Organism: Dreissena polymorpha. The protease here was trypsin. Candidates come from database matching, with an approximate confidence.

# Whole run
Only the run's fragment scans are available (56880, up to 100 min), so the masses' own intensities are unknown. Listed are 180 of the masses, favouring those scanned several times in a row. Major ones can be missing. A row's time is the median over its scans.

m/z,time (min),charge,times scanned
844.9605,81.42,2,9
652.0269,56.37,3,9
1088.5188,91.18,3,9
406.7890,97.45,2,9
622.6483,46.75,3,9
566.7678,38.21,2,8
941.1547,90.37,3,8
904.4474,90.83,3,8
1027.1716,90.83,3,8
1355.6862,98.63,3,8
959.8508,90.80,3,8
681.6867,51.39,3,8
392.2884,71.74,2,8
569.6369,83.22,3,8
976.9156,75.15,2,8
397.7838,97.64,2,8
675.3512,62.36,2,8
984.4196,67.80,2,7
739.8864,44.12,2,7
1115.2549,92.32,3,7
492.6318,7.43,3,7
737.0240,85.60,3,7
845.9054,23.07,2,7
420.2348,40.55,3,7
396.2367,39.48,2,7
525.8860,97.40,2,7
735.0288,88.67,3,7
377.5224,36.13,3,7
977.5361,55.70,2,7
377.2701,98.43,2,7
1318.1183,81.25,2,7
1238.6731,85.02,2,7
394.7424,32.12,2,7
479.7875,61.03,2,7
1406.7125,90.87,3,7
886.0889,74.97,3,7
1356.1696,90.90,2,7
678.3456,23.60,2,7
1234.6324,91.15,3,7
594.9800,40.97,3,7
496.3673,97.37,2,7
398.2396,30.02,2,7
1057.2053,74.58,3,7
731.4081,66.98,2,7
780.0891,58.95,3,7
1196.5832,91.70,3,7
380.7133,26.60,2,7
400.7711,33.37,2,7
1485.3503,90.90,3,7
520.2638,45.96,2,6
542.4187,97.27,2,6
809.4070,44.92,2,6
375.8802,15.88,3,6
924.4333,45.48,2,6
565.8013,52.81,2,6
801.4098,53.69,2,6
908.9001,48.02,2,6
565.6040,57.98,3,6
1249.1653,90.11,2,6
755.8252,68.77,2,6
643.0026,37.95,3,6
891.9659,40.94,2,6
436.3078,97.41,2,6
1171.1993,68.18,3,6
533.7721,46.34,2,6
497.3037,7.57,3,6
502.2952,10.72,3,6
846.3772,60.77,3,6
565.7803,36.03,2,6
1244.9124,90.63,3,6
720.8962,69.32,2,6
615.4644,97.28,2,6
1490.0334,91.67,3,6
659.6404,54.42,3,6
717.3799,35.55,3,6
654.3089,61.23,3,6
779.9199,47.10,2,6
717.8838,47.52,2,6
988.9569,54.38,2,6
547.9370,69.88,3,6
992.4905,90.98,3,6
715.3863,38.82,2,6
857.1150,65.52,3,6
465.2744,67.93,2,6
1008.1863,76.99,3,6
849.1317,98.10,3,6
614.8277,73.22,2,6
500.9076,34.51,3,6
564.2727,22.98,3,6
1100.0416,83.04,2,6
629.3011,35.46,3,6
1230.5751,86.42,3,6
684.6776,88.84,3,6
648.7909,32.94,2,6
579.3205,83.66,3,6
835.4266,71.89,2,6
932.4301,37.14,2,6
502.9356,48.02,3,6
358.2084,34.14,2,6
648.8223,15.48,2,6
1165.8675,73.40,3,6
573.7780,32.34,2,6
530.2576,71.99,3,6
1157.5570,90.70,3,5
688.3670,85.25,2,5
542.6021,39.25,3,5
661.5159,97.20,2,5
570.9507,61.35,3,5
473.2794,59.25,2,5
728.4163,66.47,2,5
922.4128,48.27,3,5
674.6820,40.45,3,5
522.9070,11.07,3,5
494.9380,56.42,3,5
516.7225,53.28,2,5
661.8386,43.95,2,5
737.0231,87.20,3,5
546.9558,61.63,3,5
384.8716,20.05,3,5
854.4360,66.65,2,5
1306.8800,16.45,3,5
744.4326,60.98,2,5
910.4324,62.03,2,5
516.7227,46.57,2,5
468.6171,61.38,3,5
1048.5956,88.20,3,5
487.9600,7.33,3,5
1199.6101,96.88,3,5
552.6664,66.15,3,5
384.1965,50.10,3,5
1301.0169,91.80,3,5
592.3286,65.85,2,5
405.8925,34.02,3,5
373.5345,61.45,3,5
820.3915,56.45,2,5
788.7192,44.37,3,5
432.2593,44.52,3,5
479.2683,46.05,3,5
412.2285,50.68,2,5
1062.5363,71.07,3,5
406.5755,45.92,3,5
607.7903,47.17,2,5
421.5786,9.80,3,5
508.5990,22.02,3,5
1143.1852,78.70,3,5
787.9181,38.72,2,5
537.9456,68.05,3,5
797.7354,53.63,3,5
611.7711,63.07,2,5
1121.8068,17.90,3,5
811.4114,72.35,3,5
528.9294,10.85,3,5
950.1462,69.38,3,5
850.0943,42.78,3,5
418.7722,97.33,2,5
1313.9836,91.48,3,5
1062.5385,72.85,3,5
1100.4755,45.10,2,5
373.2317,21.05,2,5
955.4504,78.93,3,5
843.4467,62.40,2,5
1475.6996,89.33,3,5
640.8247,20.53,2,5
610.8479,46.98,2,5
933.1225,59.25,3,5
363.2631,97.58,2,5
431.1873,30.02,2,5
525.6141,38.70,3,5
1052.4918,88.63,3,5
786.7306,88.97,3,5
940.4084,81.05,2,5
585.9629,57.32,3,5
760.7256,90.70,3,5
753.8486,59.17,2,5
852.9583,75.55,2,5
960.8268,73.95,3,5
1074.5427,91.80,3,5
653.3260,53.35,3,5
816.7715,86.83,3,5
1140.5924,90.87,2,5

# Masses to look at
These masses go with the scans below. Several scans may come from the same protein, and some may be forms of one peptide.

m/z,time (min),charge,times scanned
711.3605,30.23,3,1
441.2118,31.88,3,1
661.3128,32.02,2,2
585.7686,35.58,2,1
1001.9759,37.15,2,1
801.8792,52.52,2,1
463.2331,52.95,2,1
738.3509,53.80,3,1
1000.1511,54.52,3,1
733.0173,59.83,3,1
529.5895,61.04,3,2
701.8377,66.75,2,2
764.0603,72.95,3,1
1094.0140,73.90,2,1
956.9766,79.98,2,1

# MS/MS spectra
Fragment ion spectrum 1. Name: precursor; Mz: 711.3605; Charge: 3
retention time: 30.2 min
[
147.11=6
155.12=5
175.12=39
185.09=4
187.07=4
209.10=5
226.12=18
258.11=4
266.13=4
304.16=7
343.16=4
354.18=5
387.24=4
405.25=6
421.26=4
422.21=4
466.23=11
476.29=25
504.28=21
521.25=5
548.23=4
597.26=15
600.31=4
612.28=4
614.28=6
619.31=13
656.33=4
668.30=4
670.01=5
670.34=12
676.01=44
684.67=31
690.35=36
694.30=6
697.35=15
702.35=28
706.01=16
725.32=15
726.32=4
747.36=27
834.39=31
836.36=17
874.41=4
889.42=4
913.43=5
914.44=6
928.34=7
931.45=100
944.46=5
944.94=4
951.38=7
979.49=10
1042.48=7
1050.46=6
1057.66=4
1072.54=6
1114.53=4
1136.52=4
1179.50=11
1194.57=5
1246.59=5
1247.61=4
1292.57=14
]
Identified fragments: {"175.12": "y1+", "185.09": "int(PS)", "187.07": "int(GE)", "226.12": "int(PQ)", "258.11": "int(EQ)", "304.16": "y2+", "354.18": "int(PQQ)", "387.24": "b3-H2O+", "405.25": "b3+", "466.23": "y9++", "476.29": "b4+", "504.28": "y4+", "521.25": "y10-H2O++", "597.26": "int(PQQGGE)", "614.28": "y12-H2O++", "619.31": "y5+", "690.35": "y6+", "747.36": "y7+", "834.39": "y8+", "913.43": "y9-H2O+", "914.44": "b18++", "931.45": "y9+", "1042.48": "y10-NH3+", "1072.54": "b10+"}
Best match: KYLAPQQGGEQPSGADTVER isolated at M+1 (very likely)

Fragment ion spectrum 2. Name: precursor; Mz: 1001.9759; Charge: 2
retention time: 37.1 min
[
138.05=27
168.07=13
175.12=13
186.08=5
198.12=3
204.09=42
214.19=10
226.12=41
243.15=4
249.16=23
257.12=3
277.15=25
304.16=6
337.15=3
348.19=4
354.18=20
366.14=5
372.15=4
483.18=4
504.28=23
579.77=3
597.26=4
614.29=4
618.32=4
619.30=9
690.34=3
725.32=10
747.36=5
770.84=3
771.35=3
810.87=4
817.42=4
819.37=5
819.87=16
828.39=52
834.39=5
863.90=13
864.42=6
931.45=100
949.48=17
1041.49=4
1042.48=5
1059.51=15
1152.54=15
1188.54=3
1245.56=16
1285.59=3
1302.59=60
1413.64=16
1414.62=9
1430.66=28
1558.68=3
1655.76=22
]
Identified fragments: {"175.12": "y1+", "198.12": "int(PQ-CO)", "226.12": "int(PQ)", "249.16": "a2+", "257.12": "int(QQ)", "277.15": "b2+", "304.16": "y2+", "348.19": "b3+", "354.18": "int(PQQ)", "372.15": "int(QGGE)", "504.28": "y4+", "597.26": "int(PQQGGE)", "614.29": "y12-H2O++", "619.30": "y5+", "690.34": "y6+", "747.36": "y7+", "770.84": "y15-H2O++", "771.35": "y15-NH3++", "819.37": "y16-H2O++", "819.87": "y16-NH3++", "828.39": "y16++", "834.39": "y8+", "863.90": "y17++", "931.45": "y9+", "1041.49": "y10-H2O+", "1042.48": "y10-NH3+", "1059.51": "y10+", "1152.54": "b11-NH3+", "1188.54": "y11+", "1245.56": "y12+", "1302.59": "y13+", "1413.64": "y14-NH3+", "1430.66": "y14+", "1655.76": "y16+"}
Best match: YLAPQQGGEQPSGADTVER (near certain)

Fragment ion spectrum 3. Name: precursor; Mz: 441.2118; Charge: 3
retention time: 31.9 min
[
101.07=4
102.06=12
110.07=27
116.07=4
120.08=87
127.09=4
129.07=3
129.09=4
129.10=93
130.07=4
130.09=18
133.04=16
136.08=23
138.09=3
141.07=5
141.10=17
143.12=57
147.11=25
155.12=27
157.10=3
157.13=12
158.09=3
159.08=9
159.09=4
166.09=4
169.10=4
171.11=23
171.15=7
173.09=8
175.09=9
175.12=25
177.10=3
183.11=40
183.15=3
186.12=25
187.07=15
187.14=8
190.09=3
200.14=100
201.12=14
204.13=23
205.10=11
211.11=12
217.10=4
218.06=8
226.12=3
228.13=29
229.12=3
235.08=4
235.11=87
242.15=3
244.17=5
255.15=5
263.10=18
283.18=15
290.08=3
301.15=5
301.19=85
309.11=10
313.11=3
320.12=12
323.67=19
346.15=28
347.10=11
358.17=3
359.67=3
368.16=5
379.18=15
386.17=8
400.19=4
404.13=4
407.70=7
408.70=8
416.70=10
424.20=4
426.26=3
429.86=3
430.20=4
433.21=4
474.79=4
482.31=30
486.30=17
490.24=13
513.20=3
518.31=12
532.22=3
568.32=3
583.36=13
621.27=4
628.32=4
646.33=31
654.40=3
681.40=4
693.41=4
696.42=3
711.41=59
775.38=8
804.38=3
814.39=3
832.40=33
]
Identified fragments: {"102.06": "immonium E", "120.08": "immonium F", "129.10": "y1-H2O+", "130.09": "y1-NH3+", "133.04": "immonium C(cam)", "147.11": "y1+", "186.12": "y2-H2O+", "200.14": "a2+", "204.13": "y2+", "211.11": "b2-NH3+", "228.13": "b2+", "283.18": "y3-H2O+", "301.19": "y3+", "320.12": "int(DFG)", "323.67": "y6++", "346.15": "int(C[Carbamidomethyl]GK)", "347.10": "int(GEC[Carbamidomethyl])", "379.18": "y7-H2O++", "404.13": "int(GEC[Carbamidomethyl]G)", "407.70": "y8-H2O++", "416.70": "y8++", "433.21": "int(LDFG)", "486.30": "y5+", "646.33": "y6+", "775.38": "y7+", "814.39": "y8-H2O+", "832.40": "y8+"}
Best match: NLDFGEC[Carbamidomethyl]GKPGK (very likely) or NIDFGEC[Carbamidomethyl]GKPGK (long shot)
Another precursor seems to contribute: AVGATPLPR [z=2] - b2+ 171.11, y1+ 175.12, y4+ 482.31, y5+ 583.36, y6+ 654.40, y7+ 711.41

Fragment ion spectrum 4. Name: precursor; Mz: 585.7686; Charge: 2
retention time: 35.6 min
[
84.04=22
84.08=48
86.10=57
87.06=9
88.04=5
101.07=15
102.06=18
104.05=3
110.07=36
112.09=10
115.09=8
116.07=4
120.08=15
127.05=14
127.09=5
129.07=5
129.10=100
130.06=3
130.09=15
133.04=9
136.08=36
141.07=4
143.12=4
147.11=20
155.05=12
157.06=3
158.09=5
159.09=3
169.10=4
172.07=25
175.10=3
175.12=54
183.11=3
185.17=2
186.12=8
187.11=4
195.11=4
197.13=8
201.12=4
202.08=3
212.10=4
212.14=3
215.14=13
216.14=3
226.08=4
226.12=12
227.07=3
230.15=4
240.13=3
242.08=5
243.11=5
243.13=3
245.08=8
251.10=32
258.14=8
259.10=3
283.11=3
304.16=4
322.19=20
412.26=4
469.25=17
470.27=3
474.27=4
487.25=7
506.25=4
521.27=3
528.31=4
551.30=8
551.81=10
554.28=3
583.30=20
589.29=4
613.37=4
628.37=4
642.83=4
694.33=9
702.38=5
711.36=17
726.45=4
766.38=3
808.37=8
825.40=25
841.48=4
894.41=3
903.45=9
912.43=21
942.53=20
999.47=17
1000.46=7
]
Identified fragments: {"84.04": "immonium Q-NH3", "87.06": "immonium N", "101.07": "immonium Q", "112.09": "immonium R-NH3", "120.08": "immonium F", "155.05": "b2-NH3+", "158.09": "y1-NH3+", "172.07": "b2+", "175.12": "y1+", "242.08": "b3-NH3+", "259.10": "b3+", "322.19": "y2+", "469.25": "y3+", "583.30": "y4+", "694.33": "y5-NH3+", "711.36": "y5+", "825.40": "y6+", "912.43": "y7+", "999.47": "y8+"}
Best match: GNSSNQNFFR (near certain)

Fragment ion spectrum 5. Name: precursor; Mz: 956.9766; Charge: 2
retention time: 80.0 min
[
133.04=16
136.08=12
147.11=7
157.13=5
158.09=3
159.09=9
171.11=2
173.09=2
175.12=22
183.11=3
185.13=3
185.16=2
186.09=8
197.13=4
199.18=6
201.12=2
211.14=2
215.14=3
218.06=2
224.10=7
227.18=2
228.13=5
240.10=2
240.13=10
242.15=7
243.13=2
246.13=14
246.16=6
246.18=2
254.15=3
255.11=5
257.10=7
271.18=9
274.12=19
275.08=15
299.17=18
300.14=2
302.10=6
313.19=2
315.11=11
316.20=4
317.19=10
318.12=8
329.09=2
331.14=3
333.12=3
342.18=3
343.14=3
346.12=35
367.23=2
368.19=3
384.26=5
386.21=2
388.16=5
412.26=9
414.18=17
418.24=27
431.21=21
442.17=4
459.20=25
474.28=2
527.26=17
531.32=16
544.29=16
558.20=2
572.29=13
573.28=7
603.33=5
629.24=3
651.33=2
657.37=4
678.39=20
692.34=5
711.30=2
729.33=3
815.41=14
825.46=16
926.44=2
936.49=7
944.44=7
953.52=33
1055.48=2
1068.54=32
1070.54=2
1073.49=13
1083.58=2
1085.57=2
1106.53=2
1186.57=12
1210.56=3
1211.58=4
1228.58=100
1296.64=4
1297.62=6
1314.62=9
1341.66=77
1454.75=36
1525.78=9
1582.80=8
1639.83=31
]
Identified fragments: {"133.04": "immonium C(cam)", "157.13": "int(AL-CO)", "158.09": "y1-NH3+", "173.09": "int(TA)", "175.12": "y1+", "185.13": "int(AL)", "186.09": "int(GGA)", "197.13": "int(IT-H2O)", "199.18": "int(LL-CO)", "215.14": "int(IT)", "218.06": "int(C[Carbamidomethyl]G)", "227.18": "int(LL)", "242.15": "int(GAL)", "246.13": "a2+", "246.16": "y2+", "274.12": "b2+", "275.08": "int(C[Carbamidomethyl]GG)", "299.17": "int(GGAL)", "317.19": "y3+", "331.14": "b3+", "346.12": "int(C[Carbamidomethyl]GGA)", "388.16": "b4+", "418.24": "y4+", "431.21": "a5+", "459.20": "b5+", "531.32": "y5+", "544.29": "a6+", "572.29": "b6+", "678.39": "y6+", "825.46": "y7+", "936.49": "y8-NH3+", "953.52": "y8+", "1068.54": "y9+", "1210.56": "y10-H2O+", "1228.58": "y10+", "1341.66": "y11+", "1454.75": "y12+", "1525.78": "y13+", "1582.80": "y14+", "1639.83": "y15+"}
Best match: LC[Carbamidomethyl]GGALLC[Carbamidomethyl]DQFFITAAR (near certain)

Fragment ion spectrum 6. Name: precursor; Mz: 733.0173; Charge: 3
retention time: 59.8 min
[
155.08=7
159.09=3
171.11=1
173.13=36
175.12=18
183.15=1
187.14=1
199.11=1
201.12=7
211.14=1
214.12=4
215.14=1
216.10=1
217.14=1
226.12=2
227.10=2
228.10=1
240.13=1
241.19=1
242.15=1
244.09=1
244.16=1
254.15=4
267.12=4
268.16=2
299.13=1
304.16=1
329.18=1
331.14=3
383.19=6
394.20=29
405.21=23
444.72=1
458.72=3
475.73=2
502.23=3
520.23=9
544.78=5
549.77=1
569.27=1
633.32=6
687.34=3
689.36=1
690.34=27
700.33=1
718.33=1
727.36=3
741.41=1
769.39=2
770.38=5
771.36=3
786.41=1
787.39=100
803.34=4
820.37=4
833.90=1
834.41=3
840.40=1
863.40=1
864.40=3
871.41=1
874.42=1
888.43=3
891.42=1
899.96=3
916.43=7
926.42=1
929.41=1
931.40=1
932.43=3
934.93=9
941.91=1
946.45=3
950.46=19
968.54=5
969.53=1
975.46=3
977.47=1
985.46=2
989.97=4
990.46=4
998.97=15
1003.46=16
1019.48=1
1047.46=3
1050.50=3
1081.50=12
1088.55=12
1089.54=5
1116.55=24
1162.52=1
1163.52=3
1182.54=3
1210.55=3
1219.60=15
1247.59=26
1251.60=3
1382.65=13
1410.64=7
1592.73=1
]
Identified fragments: {"155.08": "int(PG)", "171.11": "int(GL)", "173.13": "a2+", "175.12": "y1+", "201.12": "b2+", "216.10": "int(QS)", "242.15": "int(IQ)", "268.16": "int(PGL)", "304.16": "y2+", "329.18": "b3+", "331.14": "int(C[Carbamidomethyl]GL)", "383.19": "int(PGLD)", "394.20": "y7++", "405.21": "y3+", "475.73": "y8++", "502.23": "b9++", "520.23": "y4+", "549.77": "b10-H2O++", "633.32": "y5+", "687.34": "b6+", "690.34": "y6+", "769.39": "b7-NH3+", "786.41": "b7+", "787.39": "y7+", "833.90": "y14++", "891.42": "y15++", "926.42": "y16-NH3++", "929.41": "b8-NH3+", "934.93": "y16++", "946.45": "b8+", "950.46": "y8+", "975.46": "a9+", "985.46": "b9-H2O+", "990.46": "y17-NH3++", "998.97": "y17++", "1003.46": "b9+", "1081.50": "y9+", "1088.55": "a10+", "1116.55": "b10+", "1219.60": "a11+", "1247.59": "b11+", "1251.60": "y11+", "1382.65": "a12+", "1410.64": "b12+"}
Best match: SIQSDRVC[Carbamidomethyl]GLMYPGLDTER (near certain)

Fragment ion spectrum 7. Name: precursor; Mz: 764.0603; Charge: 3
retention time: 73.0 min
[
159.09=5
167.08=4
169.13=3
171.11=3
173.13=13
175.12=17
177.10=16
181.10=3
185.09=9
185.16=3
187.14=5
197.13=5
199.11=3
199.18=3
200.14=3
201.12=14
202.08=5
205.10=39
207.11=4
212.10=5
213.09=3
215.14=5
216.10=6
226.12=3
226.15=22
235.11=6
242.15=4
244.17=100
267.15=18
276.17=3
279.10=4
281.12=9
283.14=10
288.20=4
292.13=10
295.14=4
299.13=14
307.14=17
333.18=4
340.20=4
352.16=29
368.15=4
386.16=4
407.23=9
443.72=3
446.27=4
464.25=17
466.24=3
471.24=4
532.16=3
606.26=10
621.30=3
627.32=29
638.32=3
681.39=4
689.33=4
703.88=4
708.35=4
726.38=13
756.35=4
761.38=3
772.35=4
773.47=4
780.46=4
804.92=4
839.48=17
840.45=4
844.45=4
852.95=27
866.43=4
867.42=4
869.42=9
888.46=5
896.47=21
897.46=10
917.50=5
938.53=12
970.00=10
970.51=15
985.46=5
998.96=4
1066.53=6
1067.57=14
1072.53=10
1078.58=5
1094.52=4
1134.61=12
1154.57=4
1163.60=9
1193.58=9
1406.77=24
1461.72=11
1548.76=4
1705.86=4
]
Identified fragments: {"167.08": "int(SP-H2O)", "177.10": "a2+", "185.09": "int(SP)", "202.08": "int(SN)", "205.10": "b2+", "207.11": "int(FS-CO)", "212.10": "int(NP)", "226.15": "y2-H2O+", "235.11": "int(FS)", "244.17": "y2+", "267.15": "int(FF-CO)", "281.12": "int(PSN-H2O)", "295.14": "int(FF)", "299.13": "int(PSN)", "340.20": "int(PNK)", "352.16": "b3+", "407.23": "y3+", "464.25": "y4+", "627.32": "y5+", "681.39": "int(PNKEVL)", "703.88": "y12++", "726.38": "y6+", "839.48": "y7+", "844.45": "y15-NH3++", "852.95": "y15++", "896.47": "y16++", "938.53": "y8+", "970.00": "y17++", "1067.57": "y9+", "1072.53": "b19++", "1406.77": "y12+"}
Best match: FGFFSPSNPNKEVLVYGYPK (near certain)

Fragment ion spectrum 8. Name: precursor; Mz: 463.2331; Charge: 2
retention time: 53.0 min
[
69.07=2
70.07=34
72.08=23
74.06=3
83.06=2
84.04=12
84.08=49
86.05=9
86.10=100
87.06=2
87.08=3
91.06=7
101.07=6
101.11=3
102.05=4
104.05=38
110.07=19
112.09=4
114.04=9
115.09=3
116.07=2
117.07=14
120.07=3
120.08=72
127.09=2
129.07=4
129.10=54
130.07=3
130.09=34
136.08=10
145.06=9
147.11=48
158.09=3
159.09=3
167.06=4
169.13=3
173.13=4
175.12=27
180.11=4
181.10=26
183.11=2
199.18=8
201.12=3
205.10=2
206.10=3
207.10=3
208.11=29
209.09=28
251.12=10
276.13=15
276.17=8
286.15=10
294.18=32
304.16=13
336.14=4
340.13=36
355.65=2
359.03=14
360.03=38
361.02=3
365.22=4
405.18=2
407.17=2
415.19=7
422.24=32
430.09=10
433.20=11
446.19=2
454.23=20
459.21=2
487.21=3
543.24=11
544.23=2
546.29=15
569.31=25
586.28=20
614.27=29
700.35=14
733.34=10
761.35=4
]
Identified fragments: {"70.07": "immonium P", "84.04": "immonium Q-NH3", "84.08": "immonium K-NH3", "101.07": "a1+", "101.11": "immonium K", "104.05": "immonium M", "120.08": "immonium F", "129.07": "int(GA)", "129.10": "y1-H2O+", "130.09": "y1-NH3+", "147.11": "y1+", "205.10": "int(FG)", "208.11": "b2-H2O+", "209.09": "b2-NH3+", "276.13": "int(FGA)", "276.17": "y2-H2O+", "294.18": "y2+", "336.14": "int(MFG)", "340.13": "b3-NH3+", "365.22": "y3+", "407.17": "int(MFGA)", "422.24": "y4+", "454.23": "precursor-H2O++", "543.24": "b5-H2O+", "544.23": "b5-NH3+", "569.31": "y5+", "614.27": "b6-H2O+", "700.35": "y6+", "761.35": "b7-H2O+"}
Best match: QPMFGAFK (near certain)

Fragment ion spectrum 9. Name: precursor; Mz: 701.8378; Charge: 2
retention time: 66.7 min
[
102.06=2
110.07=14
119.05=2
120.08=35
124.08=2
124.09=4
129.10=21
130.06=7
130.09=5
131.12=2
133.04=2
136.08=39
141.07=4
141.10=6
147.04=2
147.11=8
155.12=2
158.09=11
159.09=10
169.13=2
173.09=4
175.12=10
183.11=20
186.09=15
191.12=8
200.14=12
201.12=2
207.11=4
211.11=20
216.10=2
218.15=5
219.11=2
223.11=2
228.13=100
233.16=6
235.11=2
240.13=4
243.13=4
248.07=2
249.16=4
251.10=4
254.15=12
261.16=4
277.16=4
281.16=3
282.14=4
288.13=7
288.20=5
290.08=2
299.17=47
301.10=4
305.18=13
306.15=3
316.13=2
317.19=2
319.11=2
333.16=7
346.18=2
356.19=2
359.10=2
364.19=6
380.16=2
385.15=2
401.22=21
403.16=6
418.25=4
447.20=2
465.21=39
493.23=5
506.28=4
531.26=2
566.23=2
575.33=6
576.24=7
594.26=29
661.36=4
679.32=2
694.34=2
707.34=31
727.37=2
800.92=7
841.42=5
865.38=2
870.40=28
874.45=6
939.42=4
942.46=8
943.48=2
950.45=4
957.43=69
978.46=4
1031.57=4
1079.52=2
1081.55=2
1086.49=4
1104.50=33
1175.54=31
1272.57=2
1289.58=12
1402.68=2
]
Identified fragments: {"102.06": "immonium E", "120.08": "immonium F", "129.10": "y1-H2O+", "130.09": "y1-NH3+", "133.04": "immonium C(cam)", "136.08": "immonium Y", "147.11": "y1+", "158.09": "int(NA-CO)", "186.09": "int(NA)", "191.12": "int(AF-CO)", "200.14": "a2+", "201.12": "y2-NH3+", "207.11": "int(FS-CO)", "211.11": "b2-NH3+", "218.15": "y2+", "219.11": "int(AF)", "223.11": "int(SY-CO)", "228.13": "b2+", "235.11": "int(FS)", "243.13": "int(LE)", "248.07": "int(C[Carbamidomethyl]S)", "249.16": "int(YL-CO)", "251.10": "int(SY)", "277.16": "int(YL)", "281.16": "b3-H2O+", "282.14": "b3-NH3+", "288.13": "int(AFS-H2O)", "290.08": "int(EC[Carbamidomethyl])", "299.17": "b3+", "301.10": "int(C[Carbamidomethyl]SA-H2O)", "305.18": "y3+", "306.15": "int(AFS)", "319.11": "int(C[Carbamidomethyl]SA)", "333.16": "int(NAF)", "346.18": "int(SYL-H2O)", "364.19": "int(SYL)", "403.16": "int(LEC[Carbamidomethyl])", "447.20": "y4-H2O+", "465.21": "y4+", "493.23": "int(SYLE)", "566.23": "int(YLEC[Carbamidomethyl])", "576.24": "y5-H2O+", "594.26": "y5+", "707.34": "y6+", "870.40": "y7+", "939.42": "y8-H2O+", "957.43": "y8+", "1086.49": "y9-H2O+", "1104.50": "y9+", "1175.54": "y10+", "1272.57": "y11-NH3+", "1289.58": "y11+"}
Best match: INAFSYLEC[Carbamidomethyl]SAK (near certain)

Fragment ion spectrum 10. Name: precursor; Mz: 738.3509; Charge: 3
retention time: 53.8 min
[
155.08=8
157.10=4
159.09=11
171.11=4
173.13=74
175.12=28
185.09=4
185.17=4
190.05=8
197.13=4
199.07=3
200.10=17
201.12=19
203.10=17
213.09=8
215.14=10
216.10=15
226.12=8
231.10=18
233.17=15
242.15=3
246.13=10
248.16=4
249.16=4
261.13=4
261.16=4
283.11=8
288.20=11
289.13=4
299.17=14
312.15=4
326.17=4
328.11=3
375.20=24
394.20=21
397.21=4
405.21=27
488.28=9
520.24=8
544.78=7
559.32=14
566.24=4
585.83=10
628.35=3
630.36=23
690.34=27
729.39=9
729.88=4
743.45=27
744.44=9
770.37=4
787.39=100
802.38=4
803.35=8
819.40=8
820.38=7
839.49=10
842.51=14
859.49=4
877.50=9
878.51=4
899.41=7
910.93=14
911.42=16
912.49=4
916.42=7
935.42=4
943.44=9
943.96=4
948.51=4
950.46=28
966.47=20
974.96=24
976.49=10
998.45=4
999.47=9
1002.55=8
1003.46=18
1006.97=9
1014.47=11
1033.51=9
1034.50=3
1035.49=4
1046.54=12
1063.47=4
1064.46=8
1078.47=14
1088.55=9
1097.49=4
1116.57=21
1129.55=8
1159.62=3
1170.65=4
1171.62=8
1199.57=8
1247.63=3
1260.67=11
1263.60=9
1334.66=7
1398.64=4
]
Compared with scan 6, this peptide measures about 16.00 Da heavier. The peaks in common include scan 6's b9+, y1+, y3+, y4+, y6+, y7+, y7++ and y8+. Shifted by that mass, divided by the ion's charge: scan 6's b11+ to 1263.60, y9+ to 1097.49, y15++ to 899.41, y17++ to 1006.97.
Identified fragments: {"173.13": "a2+", "175.12": "y1+", "201.12": "b2+", "312.15": "b3-NH3+", "394.20": "y7++", "405.21": "y3+", "520.24": "y4+", "690.34": "y6+", "770.37": "y7-NH3+", "787.39": "y7+", "899.41": "y15++", "950.46": "y8+", "974.96": "y17-CH4SO++", "998.45": "y17-NH3++", "1003.46": "b9+", "1006.97": "y17++", "1097.49": "y9+", "1263.60": "b11+"}
Best match: SIQSDRVC[Carbamidomethyl]GLM[Oxidation]YPGLDTER (near certain)

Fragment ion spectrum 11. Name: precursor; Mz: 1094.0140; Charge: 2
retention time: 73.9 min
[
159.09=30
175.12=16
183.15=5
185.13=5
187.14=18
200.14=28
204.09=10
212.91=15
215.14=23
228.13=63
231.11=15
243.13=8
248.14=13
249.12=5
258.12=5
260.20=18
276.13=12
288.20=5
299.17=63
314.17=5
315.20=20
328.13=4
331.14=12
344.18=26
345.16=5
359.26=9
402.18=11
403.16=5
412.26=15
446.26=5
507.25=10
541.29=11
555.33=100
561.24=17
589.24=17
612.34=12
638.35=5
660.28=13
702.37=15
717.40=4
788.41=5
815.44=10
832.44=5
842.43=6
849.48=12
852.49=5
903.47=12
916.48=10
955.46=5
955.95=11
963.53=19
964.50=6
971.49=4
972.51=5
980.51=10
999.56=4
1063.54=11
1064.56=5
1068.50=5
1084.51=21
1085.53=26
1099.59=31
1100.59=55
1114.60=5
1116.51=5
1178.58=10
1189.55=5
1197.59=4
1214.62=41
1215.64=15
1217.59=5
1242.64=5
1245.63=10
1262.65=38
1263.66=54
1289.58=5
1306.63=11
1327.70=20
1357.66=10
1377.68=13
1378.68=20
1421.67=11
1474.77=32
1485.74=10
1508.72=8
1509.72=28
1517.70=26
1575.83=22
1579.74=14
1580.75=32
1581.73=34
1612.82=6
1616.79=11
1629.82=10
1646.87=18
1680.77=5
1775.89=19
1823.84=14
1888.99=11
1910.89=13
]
Identified fragments: {"175.12": "y1+", "187.14": "a2+", "215.14": "b2+", "344.18": "b3+", "507.25": "b4+", "555.33": "y5+", "702.37": "y6+", "815.44": "y7+", "852.49": "y8-CH4SO+", "916.48": "y8+", "999.56": "y9-CH4SO+", "1114.60": "y10-CH4SO+", "1178.58": "y10+", "1306.63": "y11+", "1421.67": "y12+", "1517.70": "y13-CH4SO+", "1581.73": "y13+", "1680.77": "y14+"}
Best match: TLEYVC[Carbamidomethyl]DQDFTLM[Oxidation]PPVSR (near certain)

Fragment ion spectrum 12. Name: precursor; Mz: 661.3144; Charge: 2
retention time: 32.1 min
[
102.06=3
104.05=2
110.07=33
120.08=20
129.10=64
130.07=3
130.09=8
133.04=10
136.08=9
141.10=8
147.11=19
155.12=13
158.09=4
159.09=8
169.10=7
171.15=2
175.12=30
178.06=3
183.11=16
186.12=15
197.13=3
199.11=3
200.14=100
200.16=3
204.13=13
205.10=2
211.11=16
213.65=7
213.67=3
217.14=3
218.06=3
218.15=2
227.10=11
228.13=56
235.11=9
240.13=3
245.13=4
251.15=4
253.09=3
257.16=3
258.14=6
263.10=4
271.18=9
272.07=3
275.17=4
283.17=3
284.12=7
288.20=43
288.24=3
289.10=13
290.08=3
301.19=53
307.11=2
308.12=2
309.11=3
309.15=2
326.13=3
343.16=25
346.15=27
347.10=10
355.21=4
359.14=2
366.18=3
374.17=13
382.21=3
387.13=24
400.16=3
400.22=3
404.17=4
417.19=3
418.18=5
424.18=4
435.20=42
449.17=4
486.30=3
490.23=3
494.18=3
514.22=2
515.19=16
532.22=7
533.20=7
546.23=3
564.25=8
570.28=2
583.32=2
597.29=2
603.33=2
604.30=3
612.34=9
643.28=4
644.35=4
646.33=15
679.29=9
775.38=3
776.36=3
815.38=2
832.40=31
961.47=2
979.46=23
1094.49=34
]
Same neutral mass as scan 3, in a different charge state and at about the same time. The peaks in common include scan 3's b2+, y1+, y2+, y3+, y5+, y6+, y7+ and y8+.
Identified fragments: {"102.06": "immonium E", "120.08": "immonium F", "129.10": "y1-H2O+", "130.09": "y1-NH3+", "133.04": "immonium C(cam)", "147.11": "y1+", "186.12": "y2-H2O+", "200.14": "a2+", "204.13": "y2+", "205.10": "int(FG)", "211.11": "b2-NH3+", "218.06": "int(C[Carbamidomethyl]G)", "228.13": "b2+", "235.11": "int(DF-CO)", "263.10": "int(DF)", "272.07": "int(EC[Carbamidomethyl]-H2O)", "283.17": "y3-H2O+", "290.08": "int(EC[Carbamidomethyl])", "301.19": "y3+", "326.13": "b3-NH3+", "343.16": "b3+", "346.15": "int(C[Carbamidomethyl]GK)", "347.10": "int(GEC[Carbamidomethyl])", "449.17": "int(DFGE)", "486.30": "y5+", "490.23": "b4+", "604.30": "y11++", "646.33": "y6+", "775.38": "y7+", "815.38": "y8-NH3+", "832.40": "y8+", "961.47": "y9-H2O+", "979.46": "y9+", "1094.49": "y10+"}
Best match: NLDFGEC[Carbamidomethyl]GKPGK (very likely) or NIDFGEC[Carbamidomethyl]GKPGK (long shot)

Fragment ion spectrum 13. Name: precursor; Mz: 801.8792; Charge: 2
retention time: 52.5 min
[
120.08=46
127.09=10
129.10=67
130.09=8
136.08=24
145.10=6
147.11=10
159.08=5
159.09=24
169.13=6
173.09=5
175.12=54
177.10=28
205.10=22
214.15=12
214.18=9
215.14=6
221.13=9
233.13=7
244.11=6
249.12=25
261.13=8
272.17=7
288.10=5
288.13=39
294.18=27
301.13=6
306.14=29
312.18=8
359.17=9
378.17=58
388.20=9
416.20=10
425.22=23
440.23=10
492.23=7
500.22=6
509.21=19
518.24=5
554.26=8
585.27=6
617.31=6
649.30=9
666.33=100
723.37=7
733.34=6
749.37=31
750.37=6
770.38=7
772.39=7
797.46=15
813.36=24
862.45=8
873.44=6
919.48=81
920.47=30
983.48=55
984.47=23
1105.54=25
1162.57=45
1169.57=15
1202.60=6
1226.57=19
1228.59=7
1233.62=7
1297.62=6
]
Identified fragments: {"120.08": "immonium F", "145.10": "int(TA-CO)", "159.09": "immonium W", "173.09": "int(TA)", "175.12": "y1+", "177.10": "a2+", "205.10": "b2+", "221.13": "int(FT-CO)", "233.13": "int(LM[Oxidation]-CO)", "244.11": "int(GW)", "249.12": "int(FT)", "261.13": "int(LM[Oxidation])", "288.13": "b3-H2O+", "301.13": "int(GWG)", "306.14": "b3+", "312.18": "y2+", "359.17": "b4-H2O+", "416.20": "b5-H2O+", "440.23": "y3+", "492.23": "y8++", "585.27": "y9++", "617.31": "y11-CH4SO++", "649.30": "y11++", "666.33": "y5+", "749.37": "y6-CH4SO+", "772.39": "b8-H2O+", "813.36": "y6+", "862.45": "y7-CH4SO+", "919.48": "y8-CH4SO+", "983.48": "y8+", "1162.57": "y10-CH4SO+", "1169.57": "y9+", "1226.57": "y10+", "1233.62": "y11-CH4SO+", "1297.62": "y11+"}
Best match: GFTAGWGLM[Oxidation]PEQHR (near certain)

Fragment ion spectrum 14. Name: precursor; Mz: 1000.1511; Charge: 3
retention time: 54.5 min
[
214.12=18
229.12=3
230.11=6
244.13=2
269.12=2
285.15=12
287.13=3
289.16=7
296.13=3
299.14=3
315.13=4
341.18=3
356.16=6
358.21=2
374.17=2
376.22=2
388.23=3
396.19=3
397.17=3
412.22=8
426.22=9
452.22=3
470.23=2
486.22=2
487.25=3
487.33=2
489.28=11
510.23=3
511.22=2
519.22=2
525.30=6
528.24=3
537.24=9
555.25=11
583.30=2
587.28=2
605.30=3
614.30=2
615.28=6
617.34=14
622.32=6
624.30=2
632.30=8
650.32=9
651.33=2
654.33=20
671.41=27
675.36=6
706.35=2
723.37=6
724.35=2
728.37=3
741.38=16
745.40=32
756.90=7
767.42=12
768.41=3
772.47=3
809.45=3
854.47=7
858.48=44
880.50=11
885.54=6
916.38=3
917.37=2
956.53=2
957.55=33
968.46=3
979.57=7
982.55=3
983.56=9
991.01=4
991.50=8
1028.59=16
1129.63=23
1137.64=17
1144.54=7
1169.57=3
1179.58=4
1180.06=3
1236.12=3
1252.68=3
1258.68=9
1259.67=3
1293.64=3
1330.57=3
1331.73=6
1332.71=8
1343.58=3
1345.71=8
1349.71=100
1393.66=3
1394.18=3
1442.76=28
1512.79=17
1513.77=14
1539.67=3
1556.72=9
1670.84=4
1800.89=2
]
Identified fragments: {"214.12": "b2+", "285.15": "b3+", "289.16": "y2+", "299.14": "int(NPS)", "315.13": "int(AQD)", "388.23": "y3+", "396.19": "b4-NH3+", "486.22": "int(PSETA)", "489.28": "y4+", "510.23": "b5-H2O+", "511.22": "b5-NH3+", "528.24": "b5+", "617.34": "y5+", "624.30": "b6-NH3+", "728.37": "y6-NH3+", "745.40": "y6+", "858.48": "y7+", "957.55": "y8+", "1028.59": "y9+", "1129.63": "y10+", "1179.58": "y21++", "1258.68": "y11+", "1345.71": "y12+", "1442.76": "y13+", "1539.67": "b14-NH3+", "1670.84": "y15+"}
Best match: VNAQDLADEDKENNPSETAVLQQTVNR (near certain)

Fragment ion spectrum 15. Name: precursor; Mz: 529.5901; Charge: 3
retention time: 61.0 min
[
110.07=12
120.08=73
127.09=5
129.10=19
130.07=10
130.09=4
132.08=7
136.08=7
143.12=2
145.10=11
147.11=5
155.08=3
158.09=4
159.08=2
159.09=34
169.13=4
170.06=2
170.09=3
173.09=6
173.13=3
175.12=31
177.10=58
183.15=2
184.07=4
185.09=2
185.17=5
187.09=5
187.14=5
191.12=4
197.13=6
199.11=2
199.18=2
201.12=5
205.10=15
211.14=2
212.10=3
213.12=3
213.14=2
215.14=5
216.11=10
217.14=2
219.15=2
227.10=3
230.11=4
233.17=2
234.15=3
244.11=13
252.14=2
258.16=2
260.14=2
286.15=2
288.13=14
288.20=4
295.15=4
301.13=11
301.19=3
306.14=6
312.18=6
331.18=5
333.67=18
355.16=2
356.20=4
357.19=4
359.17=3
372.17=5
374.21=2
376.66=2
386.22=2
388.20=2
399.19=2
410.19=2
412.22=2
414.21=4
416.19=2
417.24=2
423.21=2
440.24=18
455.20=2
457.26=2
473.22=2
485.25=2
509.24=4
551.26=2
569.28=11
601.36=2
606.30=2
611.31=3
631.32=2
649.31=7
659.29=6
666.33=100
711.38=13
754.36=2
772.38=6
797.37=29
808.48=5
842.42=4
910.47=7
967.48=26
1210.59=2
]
Relative to scan 13, the neutral mass is about 16.00 Da lighter. Shared peaks include that scan's b2+, b3+, y1+, y2+, y3+ and y5+. Shifted by that mass: that scan's y6+ to 797.37, y8+ to 967.48, y10+ to 1210.59.
Identified fragments: {"110.07": "immonium H", "120.08": "immonium F", "145.10": "int(TA-CO)", "155.08": "int(TA-H2O)", "158.09": "y1-NH3+", "159.09": "immonium W", "173.09": "int(TA)", "175.12": "y1+", "177.10": "a2+", "187.09": "b2-H2O+", "199.11": "int(PE-CO)", "205.10": "b2+", "212.10": "int(TAG-H2O)", "216.11": "int(GW-CO)", "227.10": "int(PE)", "230.11": "int(TAG)", "244.11": "int(GW)", "288.13": "b3-H2O+", "295.15": "y2-NH3+", "301.13": "int(GWG)", "306.14": "b3+", "312.18": "y2+", "333.67": "y5++", "355.16": "int(PEQ)", "357.19": "int(WGL)", "359.17": "b4-H2O+", "372.17": "int(AGWG)", "399.19": "y6++", "414.21": "int(GWGL)", "416.19": "b5-H2O+", "423.21": "y3-NH3+", "440.24": "y3+", "569.28": "y4+", "649.31": "y5-NH3+", "666.33": "y5+", "772.38": "b8-H2O+", "797.37": "y6+", "967.48": "y8+", "1210.59": "y10+"}
Best match: GFTAGWGLMPEQHR (near certain)

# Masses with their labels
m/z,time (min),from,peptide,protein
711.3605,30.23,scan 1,KYLAPQQGGEQPSGADTVER isolated at M+1,General vesicular transport factor p115 (A0A9D4M7N3)
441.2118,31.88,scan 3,NLDFGEC[Carbamidomethyl]GKPGK,C3/C5 convertase (A0A9D4J5J2)
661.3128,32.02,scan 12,NLDFGEC[Carbamidomethyl]GKPGK,C3/C5 convertase (A0A9D4J5J2)
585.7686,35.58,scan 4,GNSSNQNFFR,General vesicular transport factor p115 (A0A9D4M7N3)
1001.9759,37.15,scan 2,YLAPQQGGEQPSGADTVER,General vesicular transport factor p115 (A0A9D4M7N3)
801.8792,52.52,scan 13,GFTAGWGLM[Oxidation]PEQHR,C3/C5 convertase (A0A9D4J5J2)
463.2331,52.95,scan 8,QPMFGAFK,C3/C5 convertase (A0A9D4J5J2)
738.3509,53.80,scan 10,SIQSDRVC[Carbamidomethyl]GLM[Oxidation]YPGLDTER,C3/C5 convertase (A0A9D4J5J2)
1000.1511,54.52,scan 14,VNAQDLADEDKENNPSETAVLQQTVNR,General vesicular transport factor p115 (A0A9D4M7N3)
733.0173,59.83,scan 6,SIQSDRVC[Carbamidomethyl]GLMYPGLDTER,C3/C5 convertase (A0A9D4J5J2)
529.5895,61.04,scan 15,GFTAGWGLMPEQHR,C3/C5 convertase (A0A9D4J5J2)
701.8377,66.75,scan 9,INAFSYLEC[Carbamidomethyl]SAK,Uncharacterized protein (A0A9D4JQG1)
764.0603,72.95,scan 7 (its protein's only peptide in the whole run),FGFFSPSNPNKEVLVYGYPK,Uncharacterized protein (A0A9D4QJZ5) (rests on one peptide)
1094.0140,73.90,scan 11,TLEYVC[Carbamidomethyl]DQDFTLM[Oxidation]PPVSR,C3/C5 convertase (A0A9D4J5J2)
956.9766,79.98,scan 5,LC[Carbamidomethyl]GGALLC[Carbamidomethyl]DQFFITAAR,C3/C5 convertase (A0A9D4J5J2)

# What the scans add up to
- Scans 1, 2, 4 and 14: 4 peptides of General vesicular transport factor p115 (DPMN_035638, A0A9D4M7N3). These scans cover residues 6-25, 242-251 and 760-786 of its 945 residues.
- Scans 3, 5, 6, 8, 10, 11, 12, 13 and 15: 6 peptides of C3/C5 convertase (DPMN_149684, A0A9D4J5J2). These scans cover residues 31-38, 45-62, 383-394, 421-437, 551-564 and 577-595 of its 741 residues.